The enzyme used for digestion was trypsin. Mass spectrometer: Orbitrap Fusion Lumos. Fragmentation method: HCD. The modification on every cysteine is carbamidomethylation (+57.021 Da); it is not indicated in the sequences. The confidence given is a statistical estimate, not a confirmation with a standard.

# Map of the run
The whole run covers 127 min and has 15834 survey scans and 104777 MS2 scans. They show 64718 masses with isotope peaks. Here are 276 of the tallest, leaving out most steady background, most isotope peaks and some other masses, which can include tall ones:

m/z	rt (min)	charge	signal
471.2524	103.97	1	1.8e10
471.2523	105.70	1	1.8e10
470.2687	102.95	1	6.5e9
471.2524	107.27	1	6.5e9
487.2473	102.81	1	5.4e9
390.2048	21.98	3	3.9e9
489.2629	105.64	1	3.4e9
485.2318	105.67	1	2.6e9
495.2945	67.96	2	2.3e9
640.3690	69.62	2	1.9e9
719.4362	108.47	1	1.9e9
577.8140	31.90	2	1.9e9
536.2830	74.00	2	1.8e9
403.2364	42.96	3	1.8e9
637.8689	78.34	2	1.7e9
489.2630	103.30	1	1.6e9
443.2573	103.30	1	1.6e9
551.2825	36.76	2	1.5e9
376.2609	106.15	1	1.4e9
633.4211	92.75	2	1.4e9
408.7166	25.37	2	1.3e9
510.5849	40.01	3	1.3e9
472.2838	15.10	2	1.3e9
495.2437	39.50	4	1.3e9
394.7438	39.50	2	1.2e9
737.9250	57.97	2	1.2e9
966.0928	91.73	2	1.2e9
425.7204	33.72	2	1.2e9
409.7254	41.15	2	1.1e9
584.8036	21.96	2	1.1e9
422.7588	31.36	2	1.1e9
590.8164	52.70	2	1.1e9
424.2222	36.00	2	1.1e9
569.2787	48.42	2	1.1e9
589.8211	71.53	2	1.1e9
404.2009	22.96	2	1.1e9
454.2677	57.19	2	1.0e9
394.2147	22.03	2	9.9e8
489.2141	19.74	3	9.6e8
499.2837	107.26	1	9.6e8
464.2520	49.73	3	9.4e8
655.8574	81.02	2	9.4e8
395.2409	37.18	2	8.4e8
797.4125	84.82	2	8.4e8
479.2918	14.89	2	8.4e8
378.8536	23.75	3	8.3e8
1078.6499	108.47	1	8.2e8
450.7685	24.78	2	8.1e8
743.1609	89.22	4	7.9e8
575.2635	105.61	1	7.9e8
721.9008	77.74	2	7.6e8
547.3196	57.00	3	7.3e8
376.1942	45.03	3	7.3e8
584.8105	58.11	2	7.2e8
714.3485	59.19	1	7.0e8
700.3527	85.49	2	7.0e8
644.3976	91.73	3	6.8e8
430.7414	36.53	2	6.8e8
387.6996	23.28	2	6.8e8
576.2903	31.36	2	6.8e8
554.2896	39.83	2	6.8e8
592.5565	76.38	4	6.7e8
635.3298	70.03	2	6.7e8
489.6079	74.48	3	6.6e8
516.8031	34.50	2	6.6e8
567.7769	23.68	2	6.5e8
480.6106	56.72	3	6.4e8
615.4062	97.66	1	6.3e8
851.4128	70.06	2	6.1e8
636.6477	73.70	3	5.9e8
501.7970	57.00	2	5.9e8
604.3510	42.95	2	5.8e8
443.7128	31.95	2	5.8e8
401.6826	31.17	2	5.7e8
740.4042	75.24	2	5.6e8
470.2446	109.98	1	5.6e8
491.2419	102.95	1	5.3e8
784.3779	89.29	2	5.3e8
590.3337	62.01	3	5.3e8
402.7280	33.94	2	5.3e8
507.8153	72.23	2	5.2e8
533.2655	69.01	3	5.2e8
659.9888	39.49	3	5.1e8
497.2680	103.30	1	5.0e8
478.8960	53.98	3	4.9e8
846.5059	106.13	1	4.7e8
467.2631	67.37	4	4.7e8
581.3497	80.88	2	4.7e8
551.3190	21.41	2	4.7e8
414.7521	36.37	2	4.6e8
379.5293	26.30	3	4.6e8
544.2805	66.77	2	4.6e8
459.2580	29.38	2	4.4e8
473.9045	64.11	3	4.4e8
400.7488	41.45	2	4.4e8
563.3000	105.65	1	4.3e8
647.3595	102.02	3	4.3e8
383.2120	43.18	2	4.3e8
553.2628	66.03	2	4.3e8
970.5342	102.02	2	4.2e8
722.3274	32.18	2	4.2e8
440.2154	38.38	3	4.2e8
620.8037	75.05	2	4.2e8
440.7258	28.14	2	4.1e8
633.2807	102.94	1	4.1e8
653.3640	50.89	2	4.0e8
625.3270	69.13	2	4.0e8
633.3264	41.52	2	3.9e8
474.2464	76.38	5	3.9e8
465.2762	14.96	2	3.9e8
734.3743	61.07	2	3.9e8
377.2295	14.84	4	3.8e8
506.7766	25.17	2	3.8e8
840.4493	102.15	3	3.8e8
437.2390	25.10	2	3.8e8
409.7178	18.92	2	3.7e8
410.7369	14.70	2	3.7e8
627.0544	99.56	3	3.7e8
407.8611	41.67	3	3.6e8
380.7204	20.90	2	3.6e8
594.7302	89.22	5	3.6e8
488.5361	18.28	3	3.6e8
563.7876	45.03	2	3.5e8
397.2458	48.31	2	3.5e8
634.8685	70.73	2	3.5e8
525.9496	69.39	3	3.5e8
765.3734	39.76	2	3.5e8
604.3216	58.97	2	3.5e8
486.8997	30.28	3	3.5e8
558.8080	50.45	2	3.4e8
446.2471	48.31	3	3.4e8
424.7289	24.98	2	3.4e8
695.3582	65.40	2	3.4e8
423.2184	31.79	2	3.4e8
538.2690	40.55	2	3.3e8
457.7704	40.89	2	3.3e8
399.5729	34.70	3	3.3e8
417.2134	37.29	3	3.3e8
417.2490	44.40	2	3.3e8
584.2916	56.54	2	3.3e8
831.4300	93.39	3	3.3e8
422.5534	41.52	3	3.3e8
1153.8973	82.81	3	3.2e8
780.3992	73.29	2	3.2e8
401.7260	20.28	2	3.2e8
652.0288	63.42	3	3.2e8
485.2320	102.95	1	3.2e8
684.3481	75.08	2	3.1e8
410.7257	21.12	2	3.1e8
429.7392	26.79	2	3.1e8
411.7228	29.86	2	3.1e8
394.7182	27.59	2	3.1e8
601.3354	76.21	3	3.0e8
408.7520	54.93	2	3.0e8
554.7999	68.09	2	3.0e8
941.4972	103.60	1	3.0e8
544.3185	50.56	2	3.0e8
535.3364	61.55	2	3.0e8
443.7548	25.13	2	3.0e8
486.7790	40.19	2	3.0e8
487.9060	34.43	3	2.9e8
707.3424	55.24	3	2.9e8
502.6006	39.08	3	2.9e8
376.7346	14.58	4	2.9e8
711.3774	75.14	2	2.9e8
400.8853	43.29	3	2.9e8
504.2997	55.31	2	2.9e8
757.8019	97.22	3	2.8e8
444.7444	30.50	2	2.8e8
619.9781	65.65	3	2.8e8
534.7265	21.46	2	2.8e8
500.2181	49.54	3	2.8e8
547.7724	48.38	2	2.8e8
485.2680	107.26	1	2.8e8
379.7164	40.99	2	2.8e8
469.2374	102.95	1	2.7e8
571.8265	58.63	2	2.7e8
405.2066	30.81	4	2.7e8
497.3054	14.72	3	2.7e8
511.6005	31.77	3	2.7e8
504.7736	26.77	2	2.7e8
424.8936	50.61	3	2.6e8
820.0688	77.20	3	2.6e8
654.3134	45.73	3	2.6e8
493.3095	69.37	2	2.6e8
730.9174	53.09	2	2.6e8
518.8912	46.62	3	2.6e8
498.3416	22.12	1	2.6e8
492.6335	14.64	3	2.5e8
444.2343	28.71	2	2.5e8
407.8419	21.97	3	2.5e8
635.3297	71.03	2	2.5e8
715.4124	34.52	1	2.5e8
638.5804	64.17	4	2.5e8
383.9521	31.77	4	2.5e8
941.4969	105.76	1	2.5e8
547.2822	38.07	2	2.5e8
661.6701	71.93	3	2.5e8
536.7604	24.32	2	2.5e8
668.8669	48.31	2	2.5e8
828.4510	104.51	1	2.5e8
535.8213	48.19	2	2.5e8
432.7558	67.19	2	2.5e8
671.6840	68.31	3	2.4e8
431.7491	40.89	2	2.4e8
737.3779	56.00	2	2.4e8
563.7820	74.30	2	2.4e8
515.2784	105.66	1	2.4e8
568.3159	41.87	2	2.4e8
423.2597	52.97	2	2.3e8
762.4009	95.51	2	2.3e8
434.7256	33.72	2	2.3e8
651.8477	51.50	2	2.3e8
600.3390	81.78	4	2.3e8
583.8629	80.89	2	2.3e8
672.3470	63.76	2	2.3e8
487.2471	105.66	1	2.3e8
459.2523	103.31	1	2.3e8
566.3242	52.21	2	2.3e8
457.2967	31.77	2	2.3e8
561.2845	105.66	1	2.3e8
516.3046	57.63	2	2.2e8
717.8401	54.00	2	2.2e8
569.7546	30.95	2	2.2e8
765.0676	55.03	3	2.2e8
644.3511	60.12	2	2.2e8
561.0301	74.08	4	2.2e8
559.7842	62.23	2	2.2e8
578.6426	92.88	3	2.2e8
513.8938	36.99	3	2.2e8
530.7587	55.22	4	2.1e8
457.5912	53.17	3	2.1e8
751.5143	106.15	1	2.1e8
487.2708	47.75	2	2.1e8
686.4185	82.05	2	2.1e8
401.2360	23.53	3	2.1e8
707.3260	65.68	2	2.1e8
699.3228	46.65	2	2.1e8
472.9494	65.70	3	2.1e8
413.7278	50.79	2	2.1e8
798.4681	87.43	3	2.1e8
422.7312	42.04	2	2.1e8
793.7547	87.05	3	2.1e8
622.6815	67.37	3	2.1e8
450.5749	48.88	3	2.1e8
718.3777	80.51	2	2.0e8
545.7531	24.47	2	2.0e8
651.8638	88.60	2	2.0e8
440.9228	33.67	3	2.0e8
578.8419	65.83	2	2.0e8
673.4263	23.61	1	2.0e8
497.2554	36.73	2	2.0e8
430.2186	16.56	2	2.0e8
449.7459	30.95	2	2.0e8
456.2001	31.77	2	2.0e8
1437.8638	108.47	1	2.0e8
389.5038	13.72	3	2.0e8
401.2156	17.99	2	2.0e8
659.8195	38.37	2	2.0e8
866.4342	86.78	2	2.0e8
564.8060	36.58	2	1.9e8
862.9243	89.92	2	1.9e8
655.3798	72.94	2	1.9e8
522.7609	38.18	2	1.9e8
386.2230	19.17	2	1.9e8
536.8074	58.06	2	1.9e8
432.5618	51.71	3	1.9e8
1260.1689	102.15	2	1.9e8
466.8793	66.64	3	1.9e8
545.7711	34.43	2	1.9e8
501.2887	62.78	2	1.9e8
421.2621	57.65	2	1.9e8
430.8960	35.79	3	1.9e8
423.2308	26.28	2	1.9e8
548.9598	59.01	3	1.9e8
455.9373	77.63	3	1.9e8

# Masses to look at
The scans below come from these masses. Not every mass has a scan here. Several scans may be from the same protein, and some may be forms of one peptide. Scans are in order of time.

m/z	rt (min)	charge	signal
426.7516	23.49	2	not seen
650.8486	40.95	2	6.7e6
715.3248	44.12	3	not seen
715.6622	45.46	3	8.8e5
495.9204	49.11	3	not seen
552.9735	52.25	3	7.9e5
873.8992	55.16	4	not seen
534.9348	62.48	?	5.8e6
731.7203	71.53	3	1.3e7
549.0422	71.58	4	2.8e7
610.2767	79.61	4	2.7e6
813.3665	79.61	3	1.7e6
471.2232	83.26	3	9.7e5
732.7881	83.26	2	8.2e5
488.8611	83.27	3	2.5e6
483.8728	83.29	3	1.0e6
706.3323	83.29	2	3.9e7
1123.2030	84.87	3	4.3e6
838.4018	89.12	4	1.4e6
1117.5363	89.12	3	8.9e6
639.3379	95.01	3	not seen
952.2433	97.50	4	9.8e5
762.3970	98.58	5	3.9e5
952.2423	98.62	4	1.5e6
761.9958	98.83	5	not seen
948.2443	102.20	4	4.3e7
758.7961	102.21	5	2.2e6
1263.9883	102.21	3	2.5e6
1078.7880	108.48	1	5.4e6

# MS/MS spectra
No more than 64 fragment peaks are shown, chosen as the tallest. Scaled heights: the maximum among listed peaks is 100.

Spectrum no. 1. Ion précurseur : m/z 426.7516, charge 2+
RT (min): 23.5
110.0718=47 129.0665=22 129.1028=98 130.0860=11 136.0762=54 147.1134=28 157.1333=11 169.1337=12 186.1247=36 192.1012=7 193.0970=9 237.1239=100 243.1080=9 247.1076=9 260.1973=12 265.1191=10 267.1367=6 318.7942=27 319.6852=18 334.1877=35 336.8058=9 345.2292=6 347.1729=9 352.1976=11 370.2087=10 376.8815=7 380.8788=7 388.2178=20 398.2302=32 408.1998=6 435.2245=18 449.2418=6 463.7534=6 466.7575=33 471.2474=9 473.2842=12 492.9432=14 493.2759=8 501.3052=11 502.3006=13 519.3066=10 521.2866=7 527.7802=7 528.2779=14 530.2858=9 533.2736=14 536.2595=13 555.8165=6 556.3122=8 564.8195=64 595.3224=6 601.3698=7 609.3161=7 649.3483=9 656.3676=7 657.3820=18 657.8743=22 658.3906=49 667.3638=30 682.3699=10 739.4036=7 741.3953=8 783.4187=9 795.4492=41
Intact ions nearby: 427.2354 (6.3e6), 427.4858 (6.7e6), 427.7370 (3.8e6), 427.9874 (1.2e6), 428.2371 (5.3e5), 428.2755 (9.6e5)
Best hit: LTHIPSGK (0.99)
Peak assignments: y1 147.1134; y4 388.2178; y5 501.3052; y6(2+) 319.6852; y7 739.4036; y7(2+) 370.2087; b3 352.1976; y1-18 129.1028; y1-17 130.0860; y2-18 186.1247; b3-18 334.1877; immonium H 110.0718

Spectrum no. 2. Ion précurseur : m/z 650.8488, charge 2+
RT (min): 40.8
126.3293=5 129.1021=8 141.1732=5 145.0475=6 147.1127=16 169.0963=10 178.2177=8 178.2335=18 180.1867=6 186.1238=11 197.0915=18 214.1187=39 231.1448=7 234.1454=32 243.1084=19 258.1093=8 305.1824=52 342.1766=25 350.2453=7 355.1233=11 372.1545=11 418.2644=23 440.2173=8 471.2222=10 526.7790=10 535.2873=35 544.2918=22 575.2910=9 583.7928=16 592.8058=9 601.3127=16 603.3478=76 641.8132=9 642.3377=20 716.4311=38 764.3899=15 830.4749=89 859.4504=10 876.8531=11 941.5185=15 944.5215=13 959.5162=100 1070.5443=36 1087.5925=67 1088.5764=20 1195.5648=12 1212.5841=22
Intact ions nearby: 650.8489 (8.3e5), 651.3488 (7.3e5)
Best hit: VNQENINALASK (0.99)
Peak assignments: y1 147.1127; y2 234.1454; y3 305.1824; y4 418.2644; y6 603.3478; y7 716.4311; y8 830.4749; y9 959.5162; y10(2+) 544.2918; y11(2+) 601.3127; b2 214.1187; b3 342.1766; b4 471.2222; y1-18 129.1021; y10-17 1070.5443; y10-18(2+) 535.2873; y11-17(2+) 592.8058; b2-17 197.0915; a2 186.1238; parent-17(2+) 642.3377; internal NQ 243.1084; internal QE 258.1093; internal NQE 372.1545

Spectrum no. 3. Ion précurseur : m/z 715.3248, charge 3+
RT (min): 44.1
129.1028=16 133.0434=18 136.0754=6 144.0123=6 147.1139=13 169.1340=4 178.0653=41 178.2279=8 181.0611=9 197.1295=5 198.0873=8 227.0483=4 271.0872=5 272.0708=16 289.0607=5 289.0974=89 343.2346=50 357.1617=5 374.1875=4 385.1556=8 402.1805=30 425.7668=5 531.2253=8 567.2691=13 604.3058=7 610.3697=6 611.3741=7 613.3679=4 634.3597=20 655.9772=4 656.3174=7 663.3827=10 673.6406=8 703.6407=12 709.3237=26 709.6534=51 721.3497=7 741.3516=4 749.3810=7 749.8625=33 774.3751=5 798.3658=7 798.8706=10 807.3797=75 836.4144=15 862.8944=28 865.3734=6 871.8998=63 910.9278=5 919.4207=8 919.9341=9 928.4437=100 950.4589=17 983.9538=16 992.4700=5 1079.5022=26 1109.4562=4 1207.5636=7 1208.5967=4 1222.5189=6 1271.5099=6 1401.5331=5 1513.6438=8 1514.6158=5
Best hit: CQLEN[Deamidated]GSFKENSDYQPVK (0.99)
Peak assignments: y1 147.1139; y3 343.2346; y5 634.3597; y6 749.3810; y7 836.4144; y8 950.4589; y9 1079.5022; y10(2+) 604.3058; y12(2+) 721.3497; y13(2+) 749.8625; y14(2+) 807.3797; y15(2+) 871.8998; y16(2+) 928.4437; y17(2+) 992.4700; b2 289.0974; b3 402.1805; b4 531.2253; y1-18 129.1028; y13-17(2+) 741.3516; y14-18(2+) 798.3658; y14-17(2+) 798.8706; y15-18(2+) 862.8944; y16-17(2+) 919.9341; y17-17(2+) 983.9538; b2-18 271.0872; b2-17 272.0708; b3-17 385.1556; a1 133.0434; a3 374.1875; parent-18(3+) 709.3237; parent-17(3+) 709.6534; internal PV-28 169.1340; internal PV 197.1295; immonium Y 136.0754

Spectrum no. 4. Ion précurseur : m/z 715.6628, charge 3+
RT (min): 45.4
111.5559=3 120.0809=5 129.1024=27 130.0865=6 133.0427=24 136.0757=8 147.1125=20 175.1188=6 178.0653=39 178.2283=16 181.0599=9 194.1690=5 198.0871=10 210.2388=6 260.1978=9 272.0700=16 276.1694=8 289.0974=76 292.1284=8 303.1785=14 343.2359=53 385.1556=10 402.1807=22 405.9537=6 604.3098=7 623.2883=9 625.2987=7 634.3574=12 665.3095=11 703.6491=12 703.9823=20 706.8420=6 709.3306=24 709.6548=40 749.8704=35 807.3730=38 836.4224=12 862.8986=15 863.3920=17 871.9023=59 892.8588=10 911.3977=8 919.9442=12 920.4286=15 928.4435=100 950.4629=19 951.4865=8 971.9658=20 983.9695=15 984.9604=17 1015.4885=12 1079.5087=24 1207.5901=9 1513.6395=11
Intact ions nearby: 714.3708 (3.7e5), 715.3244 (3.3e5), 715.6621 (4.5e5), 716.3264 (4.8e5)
Best hit: CQLEN[Deamidated]GSFKENSDYQPVK picked at isotope +1 (0.90)
Peak assignments: y1 147.1125; y3 343.2359; y5 634.3574; y7 836.4224; y8 950.4629; y9 1079.5087; y10 1207.5901; y10(2+) 604.3098; y13(2+) 749.8704; y14(2+) 807.3730; y15(2+) 871.9023; y16(2+) 928.4435; b2 289.0974; b3 402.1807; y1-18 129.1024; y1-17 130.0865; y15-18(2+) 862.8986; y15-17(2+) 863.3920; y16-17(2+) 919.9442; y17-17(2+) 983.9695; b2-17 272.0700; b3-17 385.1556; b15-17(2+) 892.8588; a1 133.0427; parent-18(3+) 709.3306; parent-17(3+) 709.6548; internal FK 276.1694; internal YQ 292.1284; immonium F 120.0809; immonium Y 136.0757

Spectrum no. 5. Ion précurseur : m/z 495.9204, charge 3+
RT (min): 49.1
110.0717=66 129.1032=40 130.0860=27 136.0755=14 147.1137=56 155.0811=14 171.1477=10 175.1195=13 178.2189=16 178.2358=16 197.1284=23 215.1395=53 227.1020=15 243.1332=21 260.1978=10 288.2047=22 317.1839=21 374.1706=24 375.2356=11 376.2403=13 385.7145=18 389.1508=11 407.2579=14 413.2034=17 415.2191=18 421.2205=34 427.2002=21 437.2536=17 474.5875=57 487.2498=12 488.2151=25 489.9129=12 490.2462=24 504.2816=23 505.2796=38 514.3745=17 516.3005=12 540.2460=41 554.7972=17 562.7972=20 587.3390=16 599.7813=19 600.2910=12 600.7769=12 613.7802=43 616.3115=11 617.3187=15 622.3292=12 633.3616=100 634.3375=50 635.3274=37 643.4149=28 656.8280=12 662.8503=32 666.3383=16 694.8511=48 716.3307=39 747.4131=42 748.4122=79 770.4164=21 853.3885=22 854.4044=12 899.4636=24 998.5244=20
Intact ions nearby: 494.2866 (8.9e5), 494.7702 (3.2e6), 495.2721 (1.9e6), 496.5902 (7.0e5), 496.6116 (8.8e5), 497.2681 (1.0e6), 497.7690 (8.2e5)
Best hit: PGSM[Oxidation]VVEHPEFLK (0.99)
Peak assignments: y1 147.1137; y2 260.1978; y5 633.3616; y5(2+) 317.1839; y6 770.4164; y6(2+) 385.7145; y7 899.4636; y8 998.5244; y11(2+) 666.3383; y12(2+) 694.8511; b2 155.0811; b4 389.1508; b5 488.2151; b7 716.3307; b8 853.3885; b8(2+) 427.2002; b10(2+) 540.2460; b11(2+) 613.7802; y1-18 129.1032; y1-17 130.0860; y11-64(2+) 634.3375; y12-64(2+) 662.8503; parent-64(3+) 474.5875; parent-18(3+) 489.9129; parent-17(3+) 490.2462; internal PE 227.1020; internal PEF 374.1706; immonium H 110.0717

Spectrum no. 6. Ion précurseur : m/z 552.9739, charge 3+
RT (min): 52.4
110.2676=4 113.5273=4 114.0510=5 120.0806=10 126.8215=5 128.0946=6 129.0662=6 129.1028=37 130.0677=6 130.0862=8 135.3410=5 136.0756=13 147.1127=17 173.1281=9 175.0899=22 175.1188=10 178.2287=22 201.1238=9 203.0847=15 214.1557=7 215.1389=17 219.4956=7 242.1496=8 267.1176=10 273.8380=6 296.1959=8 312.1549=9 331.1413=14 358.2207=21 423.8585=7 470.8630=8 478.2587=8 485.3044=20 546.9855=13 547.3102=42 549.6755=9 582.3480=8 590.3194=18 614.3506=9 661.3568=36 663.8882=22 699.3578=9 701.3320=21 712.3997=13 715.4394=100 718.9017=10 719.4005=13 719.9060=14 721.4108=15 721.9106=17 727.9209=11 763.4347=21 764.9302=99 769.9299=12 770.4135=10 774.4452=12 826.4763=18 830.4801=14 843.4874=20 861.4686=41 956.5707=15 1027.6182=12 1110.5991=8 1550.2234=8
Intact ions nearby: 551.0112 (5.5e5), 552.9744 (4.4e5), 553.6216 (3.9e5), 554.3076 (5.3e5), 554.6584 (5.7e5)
Best hit: MAQVEAALQPETLKK (0.99)
Peak assignments: y1 147.1127; y6 715.4394; y6(2+) 358.2207; y7 843.4874; y8 956.5707; y9 1027.6182; y11(2+) 614.3506; y12(2+) 663.8882; y13(2+) 727.9209; y14(2+) 763.4347; b2 203.0847; b3 331.1413; b7 701.3320; y1-18 129.1028; y1-17 130.0862; y7-17 826.4763; y13-18(2+) 718.9017; y13-17(2+) 719.4005; a2 175.0899; y13-17(2+) 13C 719.9060

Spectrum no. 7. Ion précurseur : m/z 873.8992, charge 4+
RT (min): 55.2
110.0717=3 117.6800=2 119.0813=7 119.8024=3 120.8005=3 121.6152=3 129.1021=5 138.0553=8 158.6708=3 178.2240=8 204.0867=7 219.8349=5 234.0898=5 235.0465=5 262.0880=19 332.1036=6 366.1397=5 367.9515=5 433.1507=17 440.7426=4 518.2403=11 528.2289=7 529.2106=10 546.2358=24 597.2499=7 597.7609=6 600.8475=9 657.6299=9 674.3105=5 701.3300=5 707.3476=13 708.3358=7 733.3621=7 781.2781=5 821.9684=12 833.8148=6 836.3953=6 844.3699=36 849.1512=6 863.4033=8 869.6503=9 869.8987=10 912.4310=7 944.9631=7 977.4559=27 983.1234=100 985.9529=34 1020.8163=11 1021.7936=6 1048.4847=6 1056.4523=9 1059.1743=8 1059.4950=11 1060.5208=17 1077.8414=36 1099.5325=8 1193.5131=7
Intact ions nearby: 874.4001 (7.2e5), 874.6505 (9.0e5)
Best hit: TCGNIPDLDHGDVKPSVPPYHHGDSVEFSCR (0.90)
Peak assignments: y9 1056.4523; y10 1193.5131; y10(2+) 597.2499; y14(2+) 844.3699; y17(2+) 985.9529; y17(3+) 657.6299; y19(2+) 1099.5325; y19(3+) 733.3621; y22(3+) 836.3953; y24(3+) 912.4310; y26(3+) 983.1234; y27(3+) 1020.8163; y29(3+) 1077.8414; b2 262.0880; b4 433.1507; b5 546.2358; y17-17(2+) 977.4559; b5-18 528.2289; b5-17 529.2106; a2 234.0898; a5 518.2403; parent-17(4+) 869.6503; internal CGN 332.1036; immonium H 110.0717; parent-17(4+) 13C 869.8987

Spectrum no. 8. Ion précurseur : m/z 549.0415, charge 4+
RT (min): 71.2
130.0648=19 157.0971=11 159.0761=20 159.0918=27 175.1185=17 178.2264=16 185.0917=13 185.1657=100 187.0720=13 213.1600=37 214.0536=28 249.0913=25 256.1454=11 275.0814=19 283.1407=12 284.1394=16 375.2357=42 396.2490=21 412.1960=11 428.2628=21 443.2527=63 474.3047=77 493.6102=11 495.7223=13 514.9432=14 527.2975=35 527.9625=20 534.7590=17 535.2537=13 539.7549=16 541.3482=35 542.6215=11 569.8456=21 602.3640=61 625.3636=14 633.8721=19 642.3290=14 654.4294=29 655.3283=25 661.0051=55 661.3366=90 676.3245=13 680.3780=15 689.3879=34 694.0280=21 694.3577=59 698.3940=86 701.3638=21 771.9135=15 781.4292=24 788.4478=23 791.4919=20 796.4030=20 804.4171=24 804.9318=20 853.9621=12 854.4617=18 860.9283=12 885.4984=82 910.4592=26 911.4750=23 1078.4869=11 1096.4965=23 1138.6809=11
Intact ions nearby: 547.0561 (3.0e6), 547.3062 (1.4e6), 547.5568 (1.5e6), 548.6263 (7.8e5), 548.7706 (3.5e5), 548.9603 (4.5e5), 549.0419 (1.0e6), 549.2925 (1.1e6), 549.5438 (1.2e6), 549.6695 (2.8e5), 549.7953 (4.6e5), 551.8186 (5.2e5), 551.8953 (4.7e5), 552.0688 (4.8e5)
Best hit: IVGGCVSKPHSWPWQVSLR (0.99)
Peak assignments: y1 175.1185; y3 375.2357; y4 474.3047; y5 602.3640; y6 788.4478; y7 885.4984; y7(2+) 443.2527; y14(2+) 853.9621; y17(3+) 661.0051; y18(3+) 694.0280; b2 213.1600; b14(2+) 796.4030; b7-18 655.3283; b13-18(2+) 694.3577; a2 185.1657; internal VG 157.0971; internal WP-28 256.1454; internal GGC 275.0814; internal WP 284.1394; internal PWQ 412.1960; immonium W 159.0918; y17(3+) 13C 661.3366; y14(2+) 13C 854.4617
Another precursor seems to contribute: TM[Oxidation]EQFSIHIIVGPR/3 at m/z 548.63, with b2 249.0913; y4 428.2628; y5 541.3482; y6 654.4294; y7 791.4919; y10 1138.6809

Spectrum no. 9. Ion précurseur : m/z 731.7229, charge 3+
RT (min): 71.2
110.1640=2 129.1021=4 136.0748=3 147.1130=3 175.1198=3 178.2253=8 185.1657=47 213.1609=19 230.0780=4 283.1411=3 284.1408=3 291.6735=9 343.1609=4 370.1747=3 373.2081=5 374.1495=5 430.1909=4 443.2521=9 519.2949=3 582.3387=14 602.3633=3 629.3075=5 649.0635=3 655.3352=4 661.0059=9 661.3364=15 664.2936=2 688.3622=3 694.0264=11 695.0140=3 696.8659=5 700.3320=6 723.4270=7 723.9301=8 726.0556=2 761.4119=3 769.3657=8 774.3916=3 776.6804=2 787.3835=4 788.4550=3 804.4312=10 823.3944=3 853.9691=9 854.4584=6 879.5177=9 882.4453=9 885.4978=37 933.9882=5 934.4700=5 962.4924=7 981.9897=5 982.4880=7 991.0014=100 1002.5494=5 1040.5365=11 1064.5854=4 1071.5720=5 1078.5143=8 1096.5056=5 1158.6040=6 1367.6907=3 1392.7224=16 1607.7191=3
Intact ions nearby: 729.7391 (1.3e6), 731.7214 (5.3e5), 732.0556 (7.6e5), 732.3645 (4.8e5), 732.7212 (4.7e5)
Same neutral mass as scan 8, at another charge and at about the same time. Recurring here: that scan's b2, y1, y5, y7, y7(2+), y14(2+), y17(3+) and y18(3+).
Best hit: IVGGCVSKPHSWPWQVSLR (0.99)
Peak assignments: y1 175.1198; y5 602.3633; y7 885.4978; y7(2+) 443.2521; y8 1071.5720; y9 1158.6040; y11 1392.7224; y11(2+) 696.8659; y13(2+) 804.4312; y14(2+) 853.9691; y15(2+) 933.9882; y16(2+) 962.4924; y17(2+) 991.0014; y17(3+) 661.0059; y18(2+) 1040.5365; y18(3+) 694.0264; b2 213.1609; y17-18(2+) 981.9897; y17-17(2+) 982.4880; a2 185.1657; internal WP 284.1408; internal VGGC 374.1495; y17(3+) 13C 661.3364

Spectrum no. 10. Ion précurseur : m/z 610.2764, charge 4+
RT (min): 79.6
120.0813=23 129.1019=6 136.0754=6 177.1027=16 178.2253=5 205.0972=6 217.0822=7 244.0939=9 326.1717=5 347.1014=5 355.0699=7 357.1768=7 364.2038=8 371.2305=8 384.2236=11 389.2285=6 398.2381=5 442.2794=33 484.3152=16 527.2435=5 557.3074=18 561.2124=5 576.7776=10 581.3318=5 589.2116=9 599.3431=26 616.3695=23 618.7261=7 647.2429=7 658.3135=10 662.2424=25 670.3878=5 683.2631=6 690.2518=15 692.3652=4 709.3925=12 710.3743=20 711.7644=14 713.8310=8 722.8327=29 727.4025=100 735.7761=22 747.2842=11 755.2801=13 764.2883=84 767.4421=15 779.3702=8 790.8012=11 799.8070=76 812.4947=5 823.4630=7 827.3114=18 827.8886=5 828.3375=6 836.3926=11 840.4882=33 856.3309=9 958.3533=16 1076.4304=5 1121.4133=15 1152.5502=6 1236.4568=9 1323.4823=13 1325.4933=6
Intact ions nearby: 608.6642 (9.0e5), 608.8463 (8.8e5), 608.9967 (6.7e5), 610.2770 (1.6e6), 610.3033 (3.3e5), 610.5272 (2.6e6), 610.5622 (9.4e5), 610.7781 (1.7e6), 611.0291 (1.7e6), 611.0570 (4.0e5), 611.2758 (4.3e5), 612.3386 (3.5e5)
Best hit: KELLDQLAGFSDYMHTHGCES (0.99)
Peak assignments: y5 589.2116; y6 690.2518; y7 827.3114; y8 958.3533; y9 1121.4133; y9(2+) 561.2124; y10 1236.4568; y10(2+) 618.7261; y11 1323.4823; y11(2+) 662.2424; y12(2+) 735.7761; y13(2+) 764.2883; y14(2+) 799.8070; b3 371.2305; b4 484.3152; b5 599.3431; b6 727.4025; b6(2+) 364.2038; b7 840.4882; y2-18 217.0822; y13-18(2+) 755.2801; y14-18(2+) 790.8012; b5-18 581.3318; b6-18 709.3925; b6-17 710.3743; b7-17 823.4630; a7 812.4947; internal GF-28 177.1027; internal GF 205.0972; internal DQ 244.0939; internal GCE 347.1014; internal LDQ 357.1768; immonium F 120.0813; immonium Y 136.0754
Another precursor seems to contribute: EGALHREEMVYELNPLDPLGR/4 at m/z 610.31, with y4 442.2794; y5 557.3074; y6 670.3878; y7 767.4421; b10 1152.5502

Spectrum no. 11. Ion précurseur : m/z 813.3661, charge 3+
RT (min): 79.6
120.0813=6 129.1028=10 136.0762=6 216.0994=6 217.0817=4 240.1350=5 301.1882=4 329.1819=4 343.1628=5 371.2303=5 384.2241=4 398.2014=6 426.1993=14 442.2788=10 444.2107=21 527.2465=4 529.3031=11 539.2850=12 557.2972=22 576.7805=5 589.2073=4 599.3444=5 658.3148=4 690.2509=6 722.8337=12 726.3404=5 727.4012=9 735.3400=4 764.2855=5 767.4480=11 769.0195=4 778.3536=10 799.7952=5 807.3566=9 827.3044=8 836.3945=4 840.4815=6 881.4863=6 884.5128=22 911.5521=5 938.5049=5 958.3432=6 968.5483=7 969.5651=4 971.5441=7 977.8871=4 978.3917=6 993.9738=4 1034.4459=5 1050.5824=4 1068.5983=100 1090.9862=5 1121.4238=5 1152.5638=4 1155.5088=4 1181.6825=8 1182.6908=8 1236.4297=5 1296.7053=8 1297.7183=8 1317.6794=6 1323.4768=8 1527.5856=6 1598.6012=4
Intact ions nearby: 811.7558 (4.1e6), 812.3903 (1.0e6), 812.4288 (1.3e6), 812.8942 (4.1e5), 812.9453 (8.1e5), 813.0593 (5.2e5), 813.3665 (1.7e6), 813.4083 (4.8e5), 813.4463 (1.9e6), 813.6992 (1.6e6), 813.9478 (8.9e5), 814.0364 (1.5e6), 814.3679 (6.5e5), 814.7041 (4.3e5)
Same neutral mass as scan 10, at another charge and at about the same time. Shared peaks include that scan's y6, y7, y8, y9, y10, y11, y13(2+) and y14(2+).
Best hit: KELLDQLAGFSDYMHTHGCES (0.99)
Peak assignments: y5 589.2073; y6 690.2509; y7 827.3044; y8 958.3432; y9 1121.4238; y10 1236.4297; y11 1323.4768; y13 1527.5856; y13(2+) 764.2855; y14 1598.6012; y14(2+) 799.7952; y17(2+) 977.8871; y18(2+) 1034.4459; y19(2+) 1090.9862; y20(2+) 1155.5088; b3 371.2303; b5 599.3444; b6 727.4012; b7 840.4815; b9 968.5483; b12 1317.6794; b17(2+) 993.9738; y2-18 217.0817; b2-18 240.1350; parent-18(3+) 807.3566; immonium F 120.0813; immonium Y 136.0762; y17(2+) 13C 978.3917
Another precursor seems to contribute: TGGLDLPSPPTDTLLK/2 at m/z 812.95, with b3 216.0994; b4 329.1819; b5 444.2107; b6 557.2972; y8 884.5128; y9 971.5441; y10 1068.5983; y11 1181.6825; y12 1296.7053

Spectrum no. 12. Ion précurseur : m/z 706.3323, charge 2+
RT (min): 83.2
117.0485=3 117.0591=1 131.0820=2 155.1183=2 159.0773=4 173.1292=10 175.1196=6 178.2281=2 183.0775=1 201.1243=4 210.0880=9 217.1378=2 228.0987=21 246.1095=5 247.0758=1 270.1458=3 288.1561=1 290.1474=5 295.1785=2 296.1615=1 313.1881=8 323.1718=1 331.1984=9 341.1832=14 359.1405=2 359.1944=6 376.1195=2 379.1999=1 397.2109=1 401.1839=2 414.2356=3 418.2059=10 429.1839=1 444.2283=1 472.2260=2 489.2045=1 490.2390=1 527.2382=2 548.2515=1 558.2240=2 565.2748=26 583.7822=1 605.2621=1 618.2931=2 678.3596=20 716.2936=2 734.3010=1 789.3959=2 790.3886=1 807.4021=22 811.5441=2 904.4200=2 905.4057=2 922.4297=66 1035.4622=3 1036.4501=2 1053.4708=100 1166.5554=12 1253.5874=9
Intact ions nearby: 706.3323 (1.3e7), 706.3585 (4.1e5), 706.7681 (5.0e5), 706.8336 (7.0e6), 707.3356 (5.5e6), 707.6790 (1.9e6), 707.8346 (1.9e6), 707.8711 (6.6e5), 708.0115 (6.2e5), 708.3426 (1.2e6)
Best hit: ASSIMDELFQDR (0.99)
Peak assignments: y1 175.1196; y2 290.1474; y3 418.2059; y4 565.2748; y5 678.3596; y6 807.4021; y7 922.4297; y8 1053.4708; y8(2+) 527.2382; y9 1166.5554; y9(2+) 583.7822; y10 1253.5874; b2 159.0773; b3 246.1095; b4 359.1944; b5 490.2390; b6 605.2621; b7 734.3010; y3-17 401.1839; y4-17 548.2515; y6-18 789.3959; y7-18 904.4200; y7-17 905.4057; y8-18 1035.4622; y8-17 1036.4501; y10-18(2+) 618.2931; b3-18 228.0987; b4-18 341.1832; b5-18 472.2260; b7-18 716.2936; a2 131.0820; a4 331.1984; internal SI-28 173.1292; internal SI 201.1243; internal MD 247.0758; internal SSI-18 270.1458; internal SSI 288.1561; internal MDE 376.1195; internal IMDE 489.2045

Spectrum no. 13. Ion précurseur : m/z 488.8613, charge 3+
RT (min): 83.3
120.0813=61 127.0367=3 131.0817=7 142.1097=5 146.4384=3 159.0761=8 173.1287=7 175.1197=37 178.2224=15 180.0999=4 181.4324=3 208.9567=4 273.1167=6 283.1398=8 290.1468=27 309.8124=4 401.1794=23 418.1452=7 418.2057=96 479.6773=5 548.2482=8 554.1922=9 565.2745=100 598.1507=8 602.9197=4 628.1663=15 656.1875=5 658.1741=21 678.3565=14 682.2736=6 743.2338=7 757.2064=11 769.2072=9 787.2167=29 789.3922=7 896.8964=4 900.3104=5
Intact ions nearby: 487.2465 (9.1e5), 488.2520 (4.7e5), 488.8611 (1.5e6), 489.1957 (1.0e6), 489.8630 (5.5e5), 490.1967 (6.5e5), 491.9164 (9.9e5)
Relative to scan 12, this peptide measures about 52.91 Da heavier. The peaks in common include scan 12's b2, y1, y2, y3, y4 and y5. Shifted by that mass: that scan's b6 to 658.1741, b7 to 787.2167.
Best hit: ASSIMDELFQDR, carrying an iron(III) ion in place of three protons (+52.911 Da) at an undetermined site (0.90)
Peak assignments: y1 175.1197; y2 290.1468; y3 418.2057; y4 565.2745; y4(2+) 283.1398; y5 678.3565; b2 159.0761; b6 658.1741; b7 787.2167; y2-17 273.1167; y3-17 401.1794; y4-17 548.2482; y6-18 789.3922; b7-18 769.2072; a2 131.0817; immonium F 120.0813

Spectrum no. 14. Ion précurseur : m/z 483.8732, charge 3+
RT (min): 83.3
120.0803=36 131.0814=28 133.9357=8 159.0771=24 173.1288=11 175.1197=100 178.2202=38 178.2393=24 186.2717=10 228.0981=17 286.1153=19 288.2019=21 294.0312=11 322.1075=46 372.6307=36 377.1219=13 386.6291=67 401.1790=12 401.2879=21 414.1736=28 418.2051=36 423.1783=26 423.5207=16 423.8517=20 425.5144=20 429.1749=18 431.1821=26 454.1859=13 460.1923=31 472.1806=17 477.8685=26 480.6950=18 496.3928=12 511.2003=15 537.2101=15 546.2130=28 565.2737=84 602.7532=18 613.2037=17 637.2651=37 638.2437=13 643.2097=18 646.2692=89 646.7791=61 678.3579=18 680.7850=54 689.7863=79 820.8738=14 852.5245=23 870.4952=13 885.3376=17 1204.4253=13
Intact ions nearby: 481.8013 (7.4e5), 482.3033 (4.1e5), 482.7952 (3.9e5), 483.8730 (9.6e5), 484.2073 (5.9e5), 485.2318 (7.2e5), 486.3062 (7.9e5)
Compared with scan 12, this peptide measures about 37.95 Da heavier. The peaks in common include scan 12's b2, y1, y3, y4 and y5. Shifted by that mass, divided by the ion's charge: scan 12's b6 to 643.2097, y8(2+) to 546.2130, y9(2+) to 602.7532.
Best hit: ASSIMDELFQDR plus a calcium ion in place of two protons (+37.947 Da), site not determined (0.90)
Peak assignments: y1 175.1197; y3 418.2051; y4 565.2737; y5 678.3579; y7(2+) 480.6950; y8(2+) 546.2130; y9(2+) 602.7532; y10(2+) 646.2692; y10(3+) 431.1821; y11(2+) 689.7863; y11(3+) 460.1923; b2 159.0771; b6 643.2097; b8 885.3376; y3-17 401.1790; y7-17(2+) 472.1806; y8-18(2+) 537.2101; y10-18(2+) 637.2651; y11-18(2+) 680.7850; b3-18 228.0981; a2 131.0814; parent-18(3+) 477.8685; immonium F 120.0803

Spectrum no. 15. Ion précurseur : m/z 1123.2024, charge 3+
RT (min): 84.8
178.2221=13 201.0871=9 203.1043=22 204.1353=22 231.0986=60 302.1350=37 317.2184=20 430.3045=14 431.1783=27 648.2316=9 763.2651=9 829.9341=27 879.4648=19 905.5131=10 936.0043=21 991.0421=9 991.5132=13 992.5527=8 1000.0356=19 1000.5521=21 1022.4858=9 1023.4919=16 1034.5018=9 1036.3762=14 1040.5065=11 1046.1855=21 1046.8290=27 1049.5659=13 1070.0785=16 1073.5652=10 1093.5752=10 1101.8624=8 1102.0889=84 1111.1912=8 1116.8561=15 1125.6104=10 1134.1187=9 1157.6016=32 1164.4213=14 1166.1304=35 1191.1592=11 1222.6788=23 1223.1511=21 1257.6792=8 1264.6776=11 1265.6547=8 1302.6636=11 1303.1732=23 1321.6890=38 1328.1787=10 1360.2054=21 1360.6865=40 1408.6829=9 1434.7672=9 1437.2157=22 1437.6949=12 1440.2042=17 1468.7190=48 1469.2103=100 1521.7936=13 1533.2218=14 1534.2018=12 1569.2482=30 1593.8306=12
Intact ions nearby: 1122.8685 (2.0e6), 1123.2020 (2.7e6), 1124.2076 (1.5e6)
Best hit: TEAEGCDCLQGFQLVHSLGGGTGSGM[Oxidation]GTLLLGK picked at isotope +1 (0.99)
Peak assignments: y2 204.1353; y3 317.2184; y4 430.3045; y9 905.5131; y10 992.5527; y11 1049.5659; y14 1264.6776; y15 1321.6890; y16 1434.7672; y17 1521.7936; y18(2+) 829.9341; y19(2+) 879.4648; y20(2+) 936.0043; y21(2+) 1000.0356; y22(2+) 1073.5652; y23(2+) 1102.0889; y24(2+) 1166.1304; y26(2+) 1302.6636; y27(2+) 1360.2054; y28(2+) 1440.2042; y29(2+) 1468.7190; y30(2+) 1533.2218; y30(3+) 1022.4858; b2 231.0986; b3 302.1350; b4 431.1783; b6 648.2316; b7 763.2651; b9 1036.3762; b10 1164.4213; y15-64 1257.6792; y21-18(2+) 991.0421; y21-17(2+) 991.5132; y23-64(2+) 1070.0785; y23-17(2+) 1093.5752; y24-64(2+) 1134.1187; y24-17(2+) 1157.6016; y27-64(2+) 1328.1787; a2 203.1043; parent-18(3+) 1116.8561; internal EA 201.0871; y26(2+) 13C 1303.1732; y29(2+) 13C 1469.2103

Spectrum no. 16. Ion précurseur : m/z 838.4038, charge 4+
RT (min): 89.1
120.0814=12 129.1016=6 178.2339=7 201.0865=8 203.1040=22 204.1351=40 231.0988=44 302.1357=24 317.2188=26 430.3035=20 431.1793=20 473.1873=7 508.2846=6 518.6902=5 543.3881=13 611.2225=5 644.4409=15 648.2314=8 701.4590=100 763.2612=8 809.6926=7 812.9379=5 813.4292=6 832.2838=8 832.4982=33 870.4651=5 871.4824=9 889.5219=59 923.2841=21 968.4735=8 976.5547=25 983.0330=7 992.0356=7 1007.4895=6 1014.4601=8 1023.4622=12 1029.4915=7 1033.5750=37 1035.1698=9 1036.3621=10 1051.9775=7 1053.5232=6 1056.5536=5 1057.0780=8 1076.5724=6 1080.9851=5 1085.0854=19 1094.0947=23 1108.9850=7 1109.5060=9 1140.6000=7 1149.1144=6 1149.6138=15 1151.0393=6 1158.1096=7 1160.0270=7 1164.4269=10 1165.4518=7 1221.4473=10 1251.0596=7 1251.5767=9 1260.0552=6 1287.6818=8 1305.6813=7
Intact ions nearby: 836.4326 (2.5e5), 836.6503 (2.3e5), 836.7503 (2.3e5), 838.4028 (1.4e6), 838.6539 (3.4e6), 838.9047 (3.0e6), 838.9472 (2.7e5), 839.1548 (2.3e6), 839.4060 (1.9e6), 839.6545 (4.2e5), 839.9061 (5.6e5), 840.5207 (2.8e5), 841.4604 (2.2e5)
Best hit: TEAEGCDCLQGFQLVHSLGGGTGSGMGTLLLGK (0.99)
Peak assignments: y2 204.1351; y3 317.2188; y4 430.3035; y5 543.3881; y6 644.4409; y7 701.4590; y8 832.4982; y9 889.5219; y10 976.5547; y11 1033.5750; y15 1305.6813; y19(2+) 871.4824; y21(2+) 992.0356; y23(2+) 1094.0947; y24(2+) 1158.1096; b2 231.0988; b3 302.1357; b4 431.1793; b6 648.2314; b7 763.2612; b8 923.2841; b9 1036.3621; b10 1164.4269; b11 1221.4473; b18(2+) 1023.4622; b19(2+) 1051.9775; b21(2+) 1108.9850; b25(2+) 1260.0552; y1-18 129.1016; y11-18(2+) 508.2846; y15-18 1287.6818; y18-18(2+) 812.9379; y18-17(2+) 813.4292; y21-18(2+) 983.0330; y22-17(2+) 1057.0780; y23-18(2+) 1085.0854; y24-18(2+) 1149.1144; y24-17(2+) 1149.6138; b18-18(2+) 1014.4601; b25-18(2+) 1251.0596; a2 203.1040; internal EA 201.0865; immonium F 120.0814

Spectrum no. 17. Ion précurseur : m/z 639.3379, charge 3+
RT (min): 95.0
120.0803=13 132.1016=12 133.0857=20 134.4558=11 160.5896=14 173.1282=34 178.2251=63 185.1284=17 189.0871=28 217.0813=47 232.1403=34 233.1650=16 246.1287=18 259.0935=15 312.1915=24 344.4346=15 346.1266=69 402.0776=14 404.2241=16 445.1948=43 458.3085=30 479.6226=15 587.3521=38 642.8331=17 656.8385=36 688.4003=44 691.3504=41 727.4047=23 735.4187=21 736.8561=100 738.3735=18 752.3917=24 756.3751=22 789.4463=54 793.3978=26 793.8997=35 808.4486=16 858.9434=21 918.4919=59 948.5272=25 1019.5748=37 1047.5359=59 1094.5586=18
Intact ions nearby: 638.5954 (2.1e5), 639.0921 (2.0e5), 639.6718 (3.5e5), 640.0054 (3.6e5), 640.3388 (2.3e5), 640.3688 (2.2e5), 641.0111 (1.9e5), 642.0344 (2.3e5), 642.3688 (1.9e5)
Best hit: SEEVPTILEETTELLGR (0.99)
Peak assignments: y2 232.1403; y4 458.3085; y5 587.3521; y6 688.4003; y7 789.4463; y8 918.4919; y9 1047.5359; b2 217.0813; b3 346.1266; b4 445.1948; b7 756.3751; y13-18(2+) 727.4047; b7-18 738.3735; a2 189.0871; internal EE 259.0935; internal PTI 312.1915

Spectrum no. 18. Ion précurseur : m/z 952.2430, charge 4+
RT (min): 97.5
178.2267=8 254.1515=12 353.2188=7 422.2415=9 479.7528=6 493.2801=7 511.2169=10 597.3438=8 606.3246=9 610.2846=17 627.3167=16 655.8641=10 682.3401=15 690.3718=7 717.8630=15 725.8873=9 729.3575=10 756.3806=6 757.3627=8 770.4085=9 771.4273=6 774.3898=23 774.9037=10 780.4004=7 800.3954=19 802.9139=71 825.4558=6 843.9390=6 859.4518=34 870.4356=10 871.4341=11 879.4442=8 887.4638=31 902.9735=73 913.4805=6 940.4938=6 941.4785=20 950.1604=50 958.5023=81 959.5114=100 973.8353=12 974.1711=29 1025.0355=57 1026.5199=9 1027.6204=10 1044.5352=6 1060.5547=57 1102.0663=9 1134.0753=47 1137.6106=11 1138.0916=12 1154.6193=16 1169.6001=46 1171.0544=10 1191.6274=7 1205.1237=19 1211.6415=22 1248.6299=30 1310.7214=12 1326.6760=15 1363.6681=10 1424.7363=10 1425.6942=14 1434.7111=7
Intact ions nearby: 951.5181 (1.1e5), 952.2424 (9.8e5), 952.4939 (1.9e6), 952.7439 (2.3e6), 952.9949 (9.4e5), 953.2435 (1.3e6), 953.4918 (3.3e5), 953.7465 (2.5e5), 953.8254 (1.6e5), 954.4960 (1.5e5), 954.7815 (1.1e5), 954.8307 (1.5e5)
Best hit: VGAADNVFLAPVGVSAAM[Oxidation]AMLSLGLAGDTHQEVHTALR (0.98)
Peak assignments: y5 597.3438; y7 825.4558; y10 1191.6274; y12 1363.6681; y12(2+) 682.3401; y13 1434.7111; y13(2+) 717.8630; y15(2+) 802.9139; y16(2+) 859.4518; y17(2+) 902.9735; y18(2+) 959.5114; y19(2+) 1025.0355; y20(2+) 1060.5547; y21(2+) 1134.0753; y21(3+) 756.3806; y22(2+) 1169.6001; y23(2+) 1205.1237; y24(2+) 1248.6299; y26(2+) 1326.6760; y28(2+) 1424.7363; y28(3+) 950.1604; y29(3+) 973.8353; b7 627.3167; b8 774.3898; b9 887.4638; b10 958.5023; b12 1154.6193; b13 1211.6415; b14 1310.7214; y21-64(2+) 1102.0663; b6-17 511.2169; b7-17 610.2846; b8-17 757.3627; b9-17 870.4356; b10-18 940.4938; b10-17 941.4785; b12-17 1137.6106; internal PVG 254.1515; internal PVGV 353.2188; b9-17 13C 871.4341; y29(3+) 13C 974.1711

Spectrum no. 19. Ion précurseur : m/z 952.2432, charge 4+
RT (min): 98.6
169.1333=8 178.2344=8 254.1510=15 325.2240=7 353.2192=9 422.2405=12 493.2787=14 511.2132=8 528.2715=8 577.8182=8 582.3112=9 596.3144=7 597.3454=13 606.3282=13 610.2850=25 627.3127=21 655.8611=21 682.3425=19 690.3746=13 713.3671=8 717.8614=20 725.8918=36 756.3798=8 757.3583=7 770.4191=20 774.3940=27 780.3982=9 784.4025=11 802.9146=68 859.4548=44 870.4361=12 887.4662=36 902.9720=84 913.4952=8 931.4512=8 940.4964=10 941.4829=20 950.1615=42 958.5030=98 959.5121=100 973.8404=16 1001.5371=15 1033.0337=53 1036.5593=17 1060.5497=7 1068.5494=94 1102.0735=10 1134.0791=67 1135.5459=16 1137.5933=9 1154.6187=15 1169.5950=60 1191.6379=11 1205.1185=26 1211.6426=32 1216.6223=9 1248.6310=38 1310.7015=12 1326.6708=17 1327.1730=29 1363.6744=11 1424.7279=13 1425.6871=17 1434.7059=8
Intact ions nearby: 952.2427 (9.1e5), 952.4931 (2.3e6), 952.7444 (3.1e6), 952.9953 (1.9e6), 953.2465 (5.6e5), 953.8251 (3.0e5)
Same precursor as scan 18. A modification may sit on another residue here, which would move the fragments between the two sites. Recurring here: scan 18's y21(3+), y22(2+), y23(2+), y24(2+), y26(2+), y28(2+), y28(3+) and y29(3+).
Best hit: VGAADNVFLAPVGVSAAMAM[Oxidation]LSLGLAGDTHQEVHTALR (0.98)
Peak assignments: y5 597.3454; y10 1191.6379; y10(2+) 596.3144; y12 1363.6744; y12(2+) 682.3425; y13 1434.7059; y13(2+) 717.8614; y14(2+) 774.3940; y15(2+) 802.9146; y16(2+) 859.4548; y17(2+) 902.9720; y18(2+) 959.5121; y19(2+) 1033.0337; y20(2+) 1068.5494; y21(2+) 1134.0791; y21(3+) 756.3798; y22(2+) 1169.5950; y23(2+) 1205.1185; y24(2+) 1248.6310; y26(2+) 1326.6708; y28(2+) 1424.7279; y28(3+) 950.1615; y29(3+) 973.8404; y31(3+) 1060.5497; b7 627.3127; b9 887.4662; b10 958.5030; b12 1154.6187; b13 1211.6426; b14 1310.7015; y21-64(2+) 1102.0735; y24-64(2+) 1216.6223; b6-17 511.2132; b7-17 610.2850; b8-17 757.3583; b9-17 870.4361; b10-18 940.4964; b10-17 941.4829; b12-17 1137.5933; internal PVG 254.1510; internal PVGV 353.2192; y26(2+) 13C 1327.1730

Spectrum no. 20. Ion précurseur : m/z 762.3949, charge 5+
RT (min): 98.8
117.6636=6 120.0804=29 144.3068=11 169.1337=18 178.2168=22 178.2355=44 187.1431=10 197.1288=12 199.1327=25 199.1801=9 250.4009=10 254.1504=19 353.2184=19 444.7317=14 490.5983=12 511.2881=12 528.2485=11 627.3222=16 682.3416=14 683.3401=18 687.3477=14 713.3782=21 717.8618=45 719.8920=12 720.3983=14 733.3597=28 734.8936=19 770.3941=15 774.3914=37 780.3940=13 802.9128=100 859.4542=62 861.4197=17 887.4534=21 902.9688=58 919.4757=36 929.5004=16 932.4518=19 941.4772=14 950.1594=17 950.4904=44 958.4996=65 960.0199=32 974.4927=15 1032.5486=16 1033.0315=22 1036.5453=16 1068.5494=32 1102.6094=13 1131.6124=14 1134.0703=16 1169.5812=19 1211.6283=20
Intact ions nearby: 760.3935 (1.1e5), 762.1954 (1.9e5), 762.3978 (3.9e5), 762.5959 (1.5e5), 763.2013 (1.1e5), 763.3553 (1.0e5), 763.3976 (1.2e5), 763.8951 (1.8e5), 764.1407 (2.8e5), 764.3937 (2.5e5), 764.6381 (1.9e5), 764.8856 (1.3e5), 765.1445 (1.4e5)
Best hit: VGAADNVFLAPVGVSAAMAM[Oxidation]LSLGLAGDTHQEVHTALR picked at isotope +2 (0.90)
Peak assignments: y12(2+) 682.3416; y13(2+) 717.8618; y15(2+) 802.9128; y16(2+) 859.4542; y17(2+) 902.9688; y19(2+) 1033.0315; y20(2+) 1068.5494; y21(2+) 1134.0703; y22(2+) 1169.5812; y28(3+) 950.1594; b6 528.2485; b7 627.3222; b8 774.3914; b9 887.4534; b10 958.4996; b13 1211.6283; y20-64(2+) 1036.5453; b10-17 941.4772; internal PV-28 169.1337; internal PV 197.1288; internal PVG 254.1504; internal PVGV 353.2184; internal PVGVSA 511.2881; immonium F 120.0804; y28(3+) 13C 950.4904

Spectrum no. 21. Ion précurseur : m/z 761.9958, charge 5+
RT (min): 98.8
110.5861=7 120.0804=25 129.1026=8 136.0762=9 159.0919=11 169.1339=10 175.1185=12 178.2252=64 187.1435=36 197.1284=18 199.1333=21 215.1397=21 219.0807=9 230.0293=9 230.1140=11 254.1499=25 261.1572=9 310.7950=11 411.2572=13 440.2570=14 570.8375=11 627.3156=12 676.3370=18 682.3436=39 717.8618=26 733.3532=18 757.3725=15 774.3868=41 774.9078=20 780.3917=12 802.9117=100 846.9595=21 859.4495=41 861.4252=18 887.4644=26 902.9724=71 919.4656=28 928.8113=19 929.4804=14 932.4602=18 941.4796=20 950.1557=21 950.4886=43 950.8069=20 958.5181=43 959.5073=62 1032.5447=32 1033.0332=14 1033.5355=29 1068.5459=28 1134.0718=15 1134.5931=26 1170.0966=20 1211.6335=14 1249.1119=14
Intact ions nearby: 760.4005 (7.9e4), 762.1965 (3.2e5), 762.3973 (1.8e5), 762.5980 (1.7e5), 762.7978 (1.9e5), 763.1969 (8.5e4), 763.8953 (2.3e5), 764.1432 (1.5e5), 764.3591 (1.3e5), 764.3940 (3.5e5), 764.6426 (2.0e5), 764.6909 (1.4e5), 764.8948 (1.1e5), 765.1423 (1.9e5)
Same neutral mass as scan 18, at another charge. A modification may sit on another residue here, which would move the fragments between the two sites. Shared peaks include scan 18's y12(2+), y13(2+), y15(2+), y16(2+), y17(2+), y18(2+), y21(2+) and y28(3+).
Best hit: VGAADNVFLAPVGVSAAMAM[Oxidation]LSLGLAGDTHQEVHTALR (0.90)
Peak assignments: y1 175.1185; y12(2+) 682.3436; y13(2+) 717.8618; y15(2+) 802.9117; y16(2+) 859.4495; y17(2+) 902.9724; y18(2+) 959.5073; y19(2+) 1033.0332; y20(2+) 1068.5459; y21(2+) 1134.0718; y28(3+) 950.1557; b7 627.3156; b8 774.3868; b9 887.4644; b10 958.5181; b13 1211.6335; y18-18(2+) 950.4886; b10-17 941.4796; a2 129.1026; internal PV-28 169.1339; internal PV 197.1284; internal AM[Oxidation] 219.0807; internal SAA 230.1140; internal PVG 254.1499; immonium F 120.0804; y19(2+) 13C 1033.5355

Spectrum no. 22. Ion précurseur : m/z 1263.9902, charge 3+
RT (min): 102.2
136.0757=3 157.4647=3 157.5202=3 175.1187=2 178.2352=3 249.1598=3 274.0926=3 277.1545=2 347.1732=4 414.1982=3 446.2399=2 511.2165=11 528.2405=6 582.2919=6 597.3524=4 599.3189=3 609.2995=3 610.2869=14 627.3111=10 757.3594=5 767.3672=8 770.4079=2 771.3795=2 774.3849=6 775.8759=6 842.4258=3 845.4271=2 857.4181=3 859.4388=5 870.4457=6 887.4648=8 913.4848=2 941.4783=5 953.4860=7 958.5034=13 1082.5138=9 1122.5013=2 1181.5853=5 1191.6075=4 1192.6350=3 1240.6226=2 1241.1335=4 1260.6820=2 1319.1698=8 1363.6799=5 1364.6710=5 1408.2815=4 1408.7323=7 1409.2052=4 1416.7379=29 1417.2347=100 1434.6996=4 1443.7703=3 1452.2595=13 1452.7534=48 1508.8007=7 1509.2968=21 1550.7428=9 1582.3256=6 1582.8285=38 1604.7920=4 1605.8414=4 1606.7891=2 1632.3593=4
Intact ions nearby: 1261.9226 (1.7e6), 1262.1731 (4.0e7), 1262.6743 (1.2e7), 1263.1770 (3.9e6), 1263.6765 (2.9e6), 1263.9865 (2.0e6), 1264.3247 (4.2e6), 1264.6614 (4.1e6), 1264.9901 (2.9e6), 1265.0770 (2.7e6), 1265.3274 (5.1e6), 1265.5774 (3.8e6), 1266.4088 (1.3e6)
Against scan 21, this peptide measures about 15.99 Da lighter. Shared peaks include scan 21's b7, b8, b9, b10, y1 and y16(2+).
Best hit: VGAADNVFLAPVGVSAAMAMLSLGLAGDTHQEVHTALR (0.90)
Peak assignments: y1 175.1187; y5 597.3524; y10 1191.6075; y12 1363.6799; y13 1434.6996; y15 1604.7920; y16(2+) 859.4388; y24(2+) 1240.6226; y28(2+) 1416.7379; y29(2+) 1452.2595; y30(2+) 1508.8007; y31(2+) 1582.3256; b5 414.1982; b6 528.2405; b7 627.3111; b8 774.3849; b9 887.4648; b10 958.5034; b6-17 511.2165; b7-18 609.2995; b7-17 610.2869; b8-17 757.3594; b9-17 870.4457; b10-17 941.4783; a7 599.3189; y24(2+) 13C 1241.1335; y30(2+) 13C 1509.2968

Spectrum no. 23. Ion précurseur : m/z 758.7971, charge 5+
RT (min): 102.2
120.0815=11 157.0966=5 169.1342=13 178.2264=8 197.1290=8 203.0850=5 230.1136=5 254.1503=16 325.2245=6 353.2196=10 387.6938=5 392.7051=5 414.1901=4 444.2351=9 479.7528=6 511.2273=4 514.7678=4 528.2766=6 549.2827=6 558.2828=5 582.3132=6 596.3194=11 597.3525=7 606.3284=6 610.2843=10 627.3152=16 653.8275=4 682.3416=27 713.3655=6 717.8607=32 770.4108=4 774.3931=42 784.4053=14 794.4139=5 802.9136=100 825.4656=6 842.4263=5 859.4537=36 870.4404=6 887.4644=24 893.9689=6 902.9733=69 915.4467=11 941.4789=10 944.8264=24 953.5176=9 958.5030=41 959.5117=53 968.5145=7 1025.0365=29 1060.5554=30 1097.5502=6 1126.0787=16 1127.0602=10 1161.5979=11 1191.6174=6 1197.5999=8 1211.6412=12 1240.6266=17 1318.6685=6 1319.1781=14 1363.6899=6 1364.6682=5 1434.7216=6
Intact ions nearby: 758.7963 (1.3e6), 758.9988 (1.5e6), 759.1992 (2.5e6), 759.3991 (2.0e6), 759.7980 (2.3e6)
Same neutral mass as scan 22, at another charge and at about the same time. Shared peaks include scan 22's b9, b10, y5, y10, y12, y13, y16(2+) and y24(2+).
Best hit: VGAADNVFLAPVGVSAAMAMLSLGLAGDTHQEVHTALR (0.99)
Peak assignments: y5 597.3525; y7 825.4656; y8 953.5176; y10 1191.6174; y10(2+) 596.3194; y11(2+) 653.8275; y12 1363.6899; y12(2+) 682.3416; y13 1434.7216; y13(2+) 717.8607; y15(2+) 802.9136; y16(2+) 859.4537; y17(2+) 902.9733; y18(2+) 959.5117; y19(2+) 1025.0365; y20(2+) 1060.5554; y21(2+) 1126.0787; y22(2+) 1161.5979; y24(2+) 1240.6266; y26(2+) 1318.6685; y28(3+) 944.8264; y29(3+) 968.5145; b2 157.0966; b5 414.1901; b7 627.3152; b8 774.3931; b9 887.4644; b10 958.5030; b13 1211.6412; y17-18(2+) 893.9689; b7-17 610.2843; b9-17 870.4404; b10-17 941.4789; internal PV-28 169.1342; internal PV 197.1290; internal AM 203.0850; internal SAA 230.1136; internal PVG 254.1503; internal PVGV 353.2196; immonium F 120.0815; y26(2+) 13C 1319.1781

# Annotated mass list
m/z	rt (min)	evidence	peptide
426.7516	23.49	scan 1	LTHIPSGK
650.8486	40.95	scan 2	VNQENINALASK
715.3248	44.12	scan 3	CQLEN[Deamidated]GSFKENSDYQPVK
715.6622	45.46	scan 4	CQLEN[Deamidated]GSFKENSDYQPVK picked at isotope +1
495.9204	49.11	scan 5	PGSM[Oxidation]VVEHPEFLK
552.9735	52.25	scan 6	MAQVEAALQPETLKK
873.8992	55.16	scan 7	TCGNIPDLDHGDVKPSVPPYHHGDSVEFSCR
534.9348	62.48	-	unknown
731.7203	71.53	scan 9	IVGGCVSKPHSWPWQVSLR
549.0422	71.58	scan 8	IVGGCVSKPHSWPWQVSLR
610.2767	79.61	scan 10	KELLDQLAGFSDYMHTHGCES
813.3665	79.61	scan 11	KELLDQLAGFSDYMHTHGCES
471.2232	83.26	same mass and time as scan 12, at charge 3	ASSIMDELFQDR
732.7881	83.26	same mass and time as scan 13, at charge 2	ASSIMDELFQDR, carrying an iron(III) ion in place of three protons (+52.911 Da) at an undetermined site
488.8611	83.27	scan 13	ASSIMDELFQDR with an iron(III) ion in place of three protons (+52.911 Da) (unlocalised)
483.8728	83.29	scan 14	ASSIMDELFQDR and a calcium ion in place of two protons (+37.947 Da), position not fixed by the fragments
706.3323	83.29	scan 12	ASSIMDELFQDR
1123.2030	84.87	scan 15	TEAEGCDCLQGFQLVHSLGGGTGSGM[Oxidation]GTLLLGK picked at isotope +1
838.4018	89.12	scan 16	TEAEGCDCLQGFQLVHSLGGGTGSGMGTLLLGK
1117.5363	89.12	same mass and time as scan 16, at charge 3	TEAEGCDCLQGFQLVHSLGGGTGSGMGTLLLGK
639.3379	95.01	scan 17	SEEVPTILEETTELLGR
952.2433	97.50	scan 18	VGAADNVFLAPVGVSAAM[Oxidation]AMLSLGLAGDTHQEVHTALR
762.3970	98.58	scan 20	VGAADNVFLAPVGVSAAMAM[Oxidation]LSLGLAGDTHQEVHTALR picked at isotope +2
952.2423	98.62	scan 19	VGAADNVFLAPVGVSAAMAM[Oxidation]LSLGLAGDTHQEVHTALR
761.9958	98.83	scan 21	VGAADNVFLAPVGVSAAMAM[Oxidation]LSLGLAGDTHQEVHTALR
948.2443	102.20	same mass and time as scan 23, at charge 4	VGAADNVFLAPVGVSAAMAMLSLGLAGDTHQEVHTALR
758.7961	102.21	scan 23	VGAADNVFLAPVGVSAAMAMLSLGLAGDTHQEVHTALR
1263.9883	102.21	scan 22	VGAADNVFLAPVGVSAAMAMLSLGLAGDTHQEVHTALR
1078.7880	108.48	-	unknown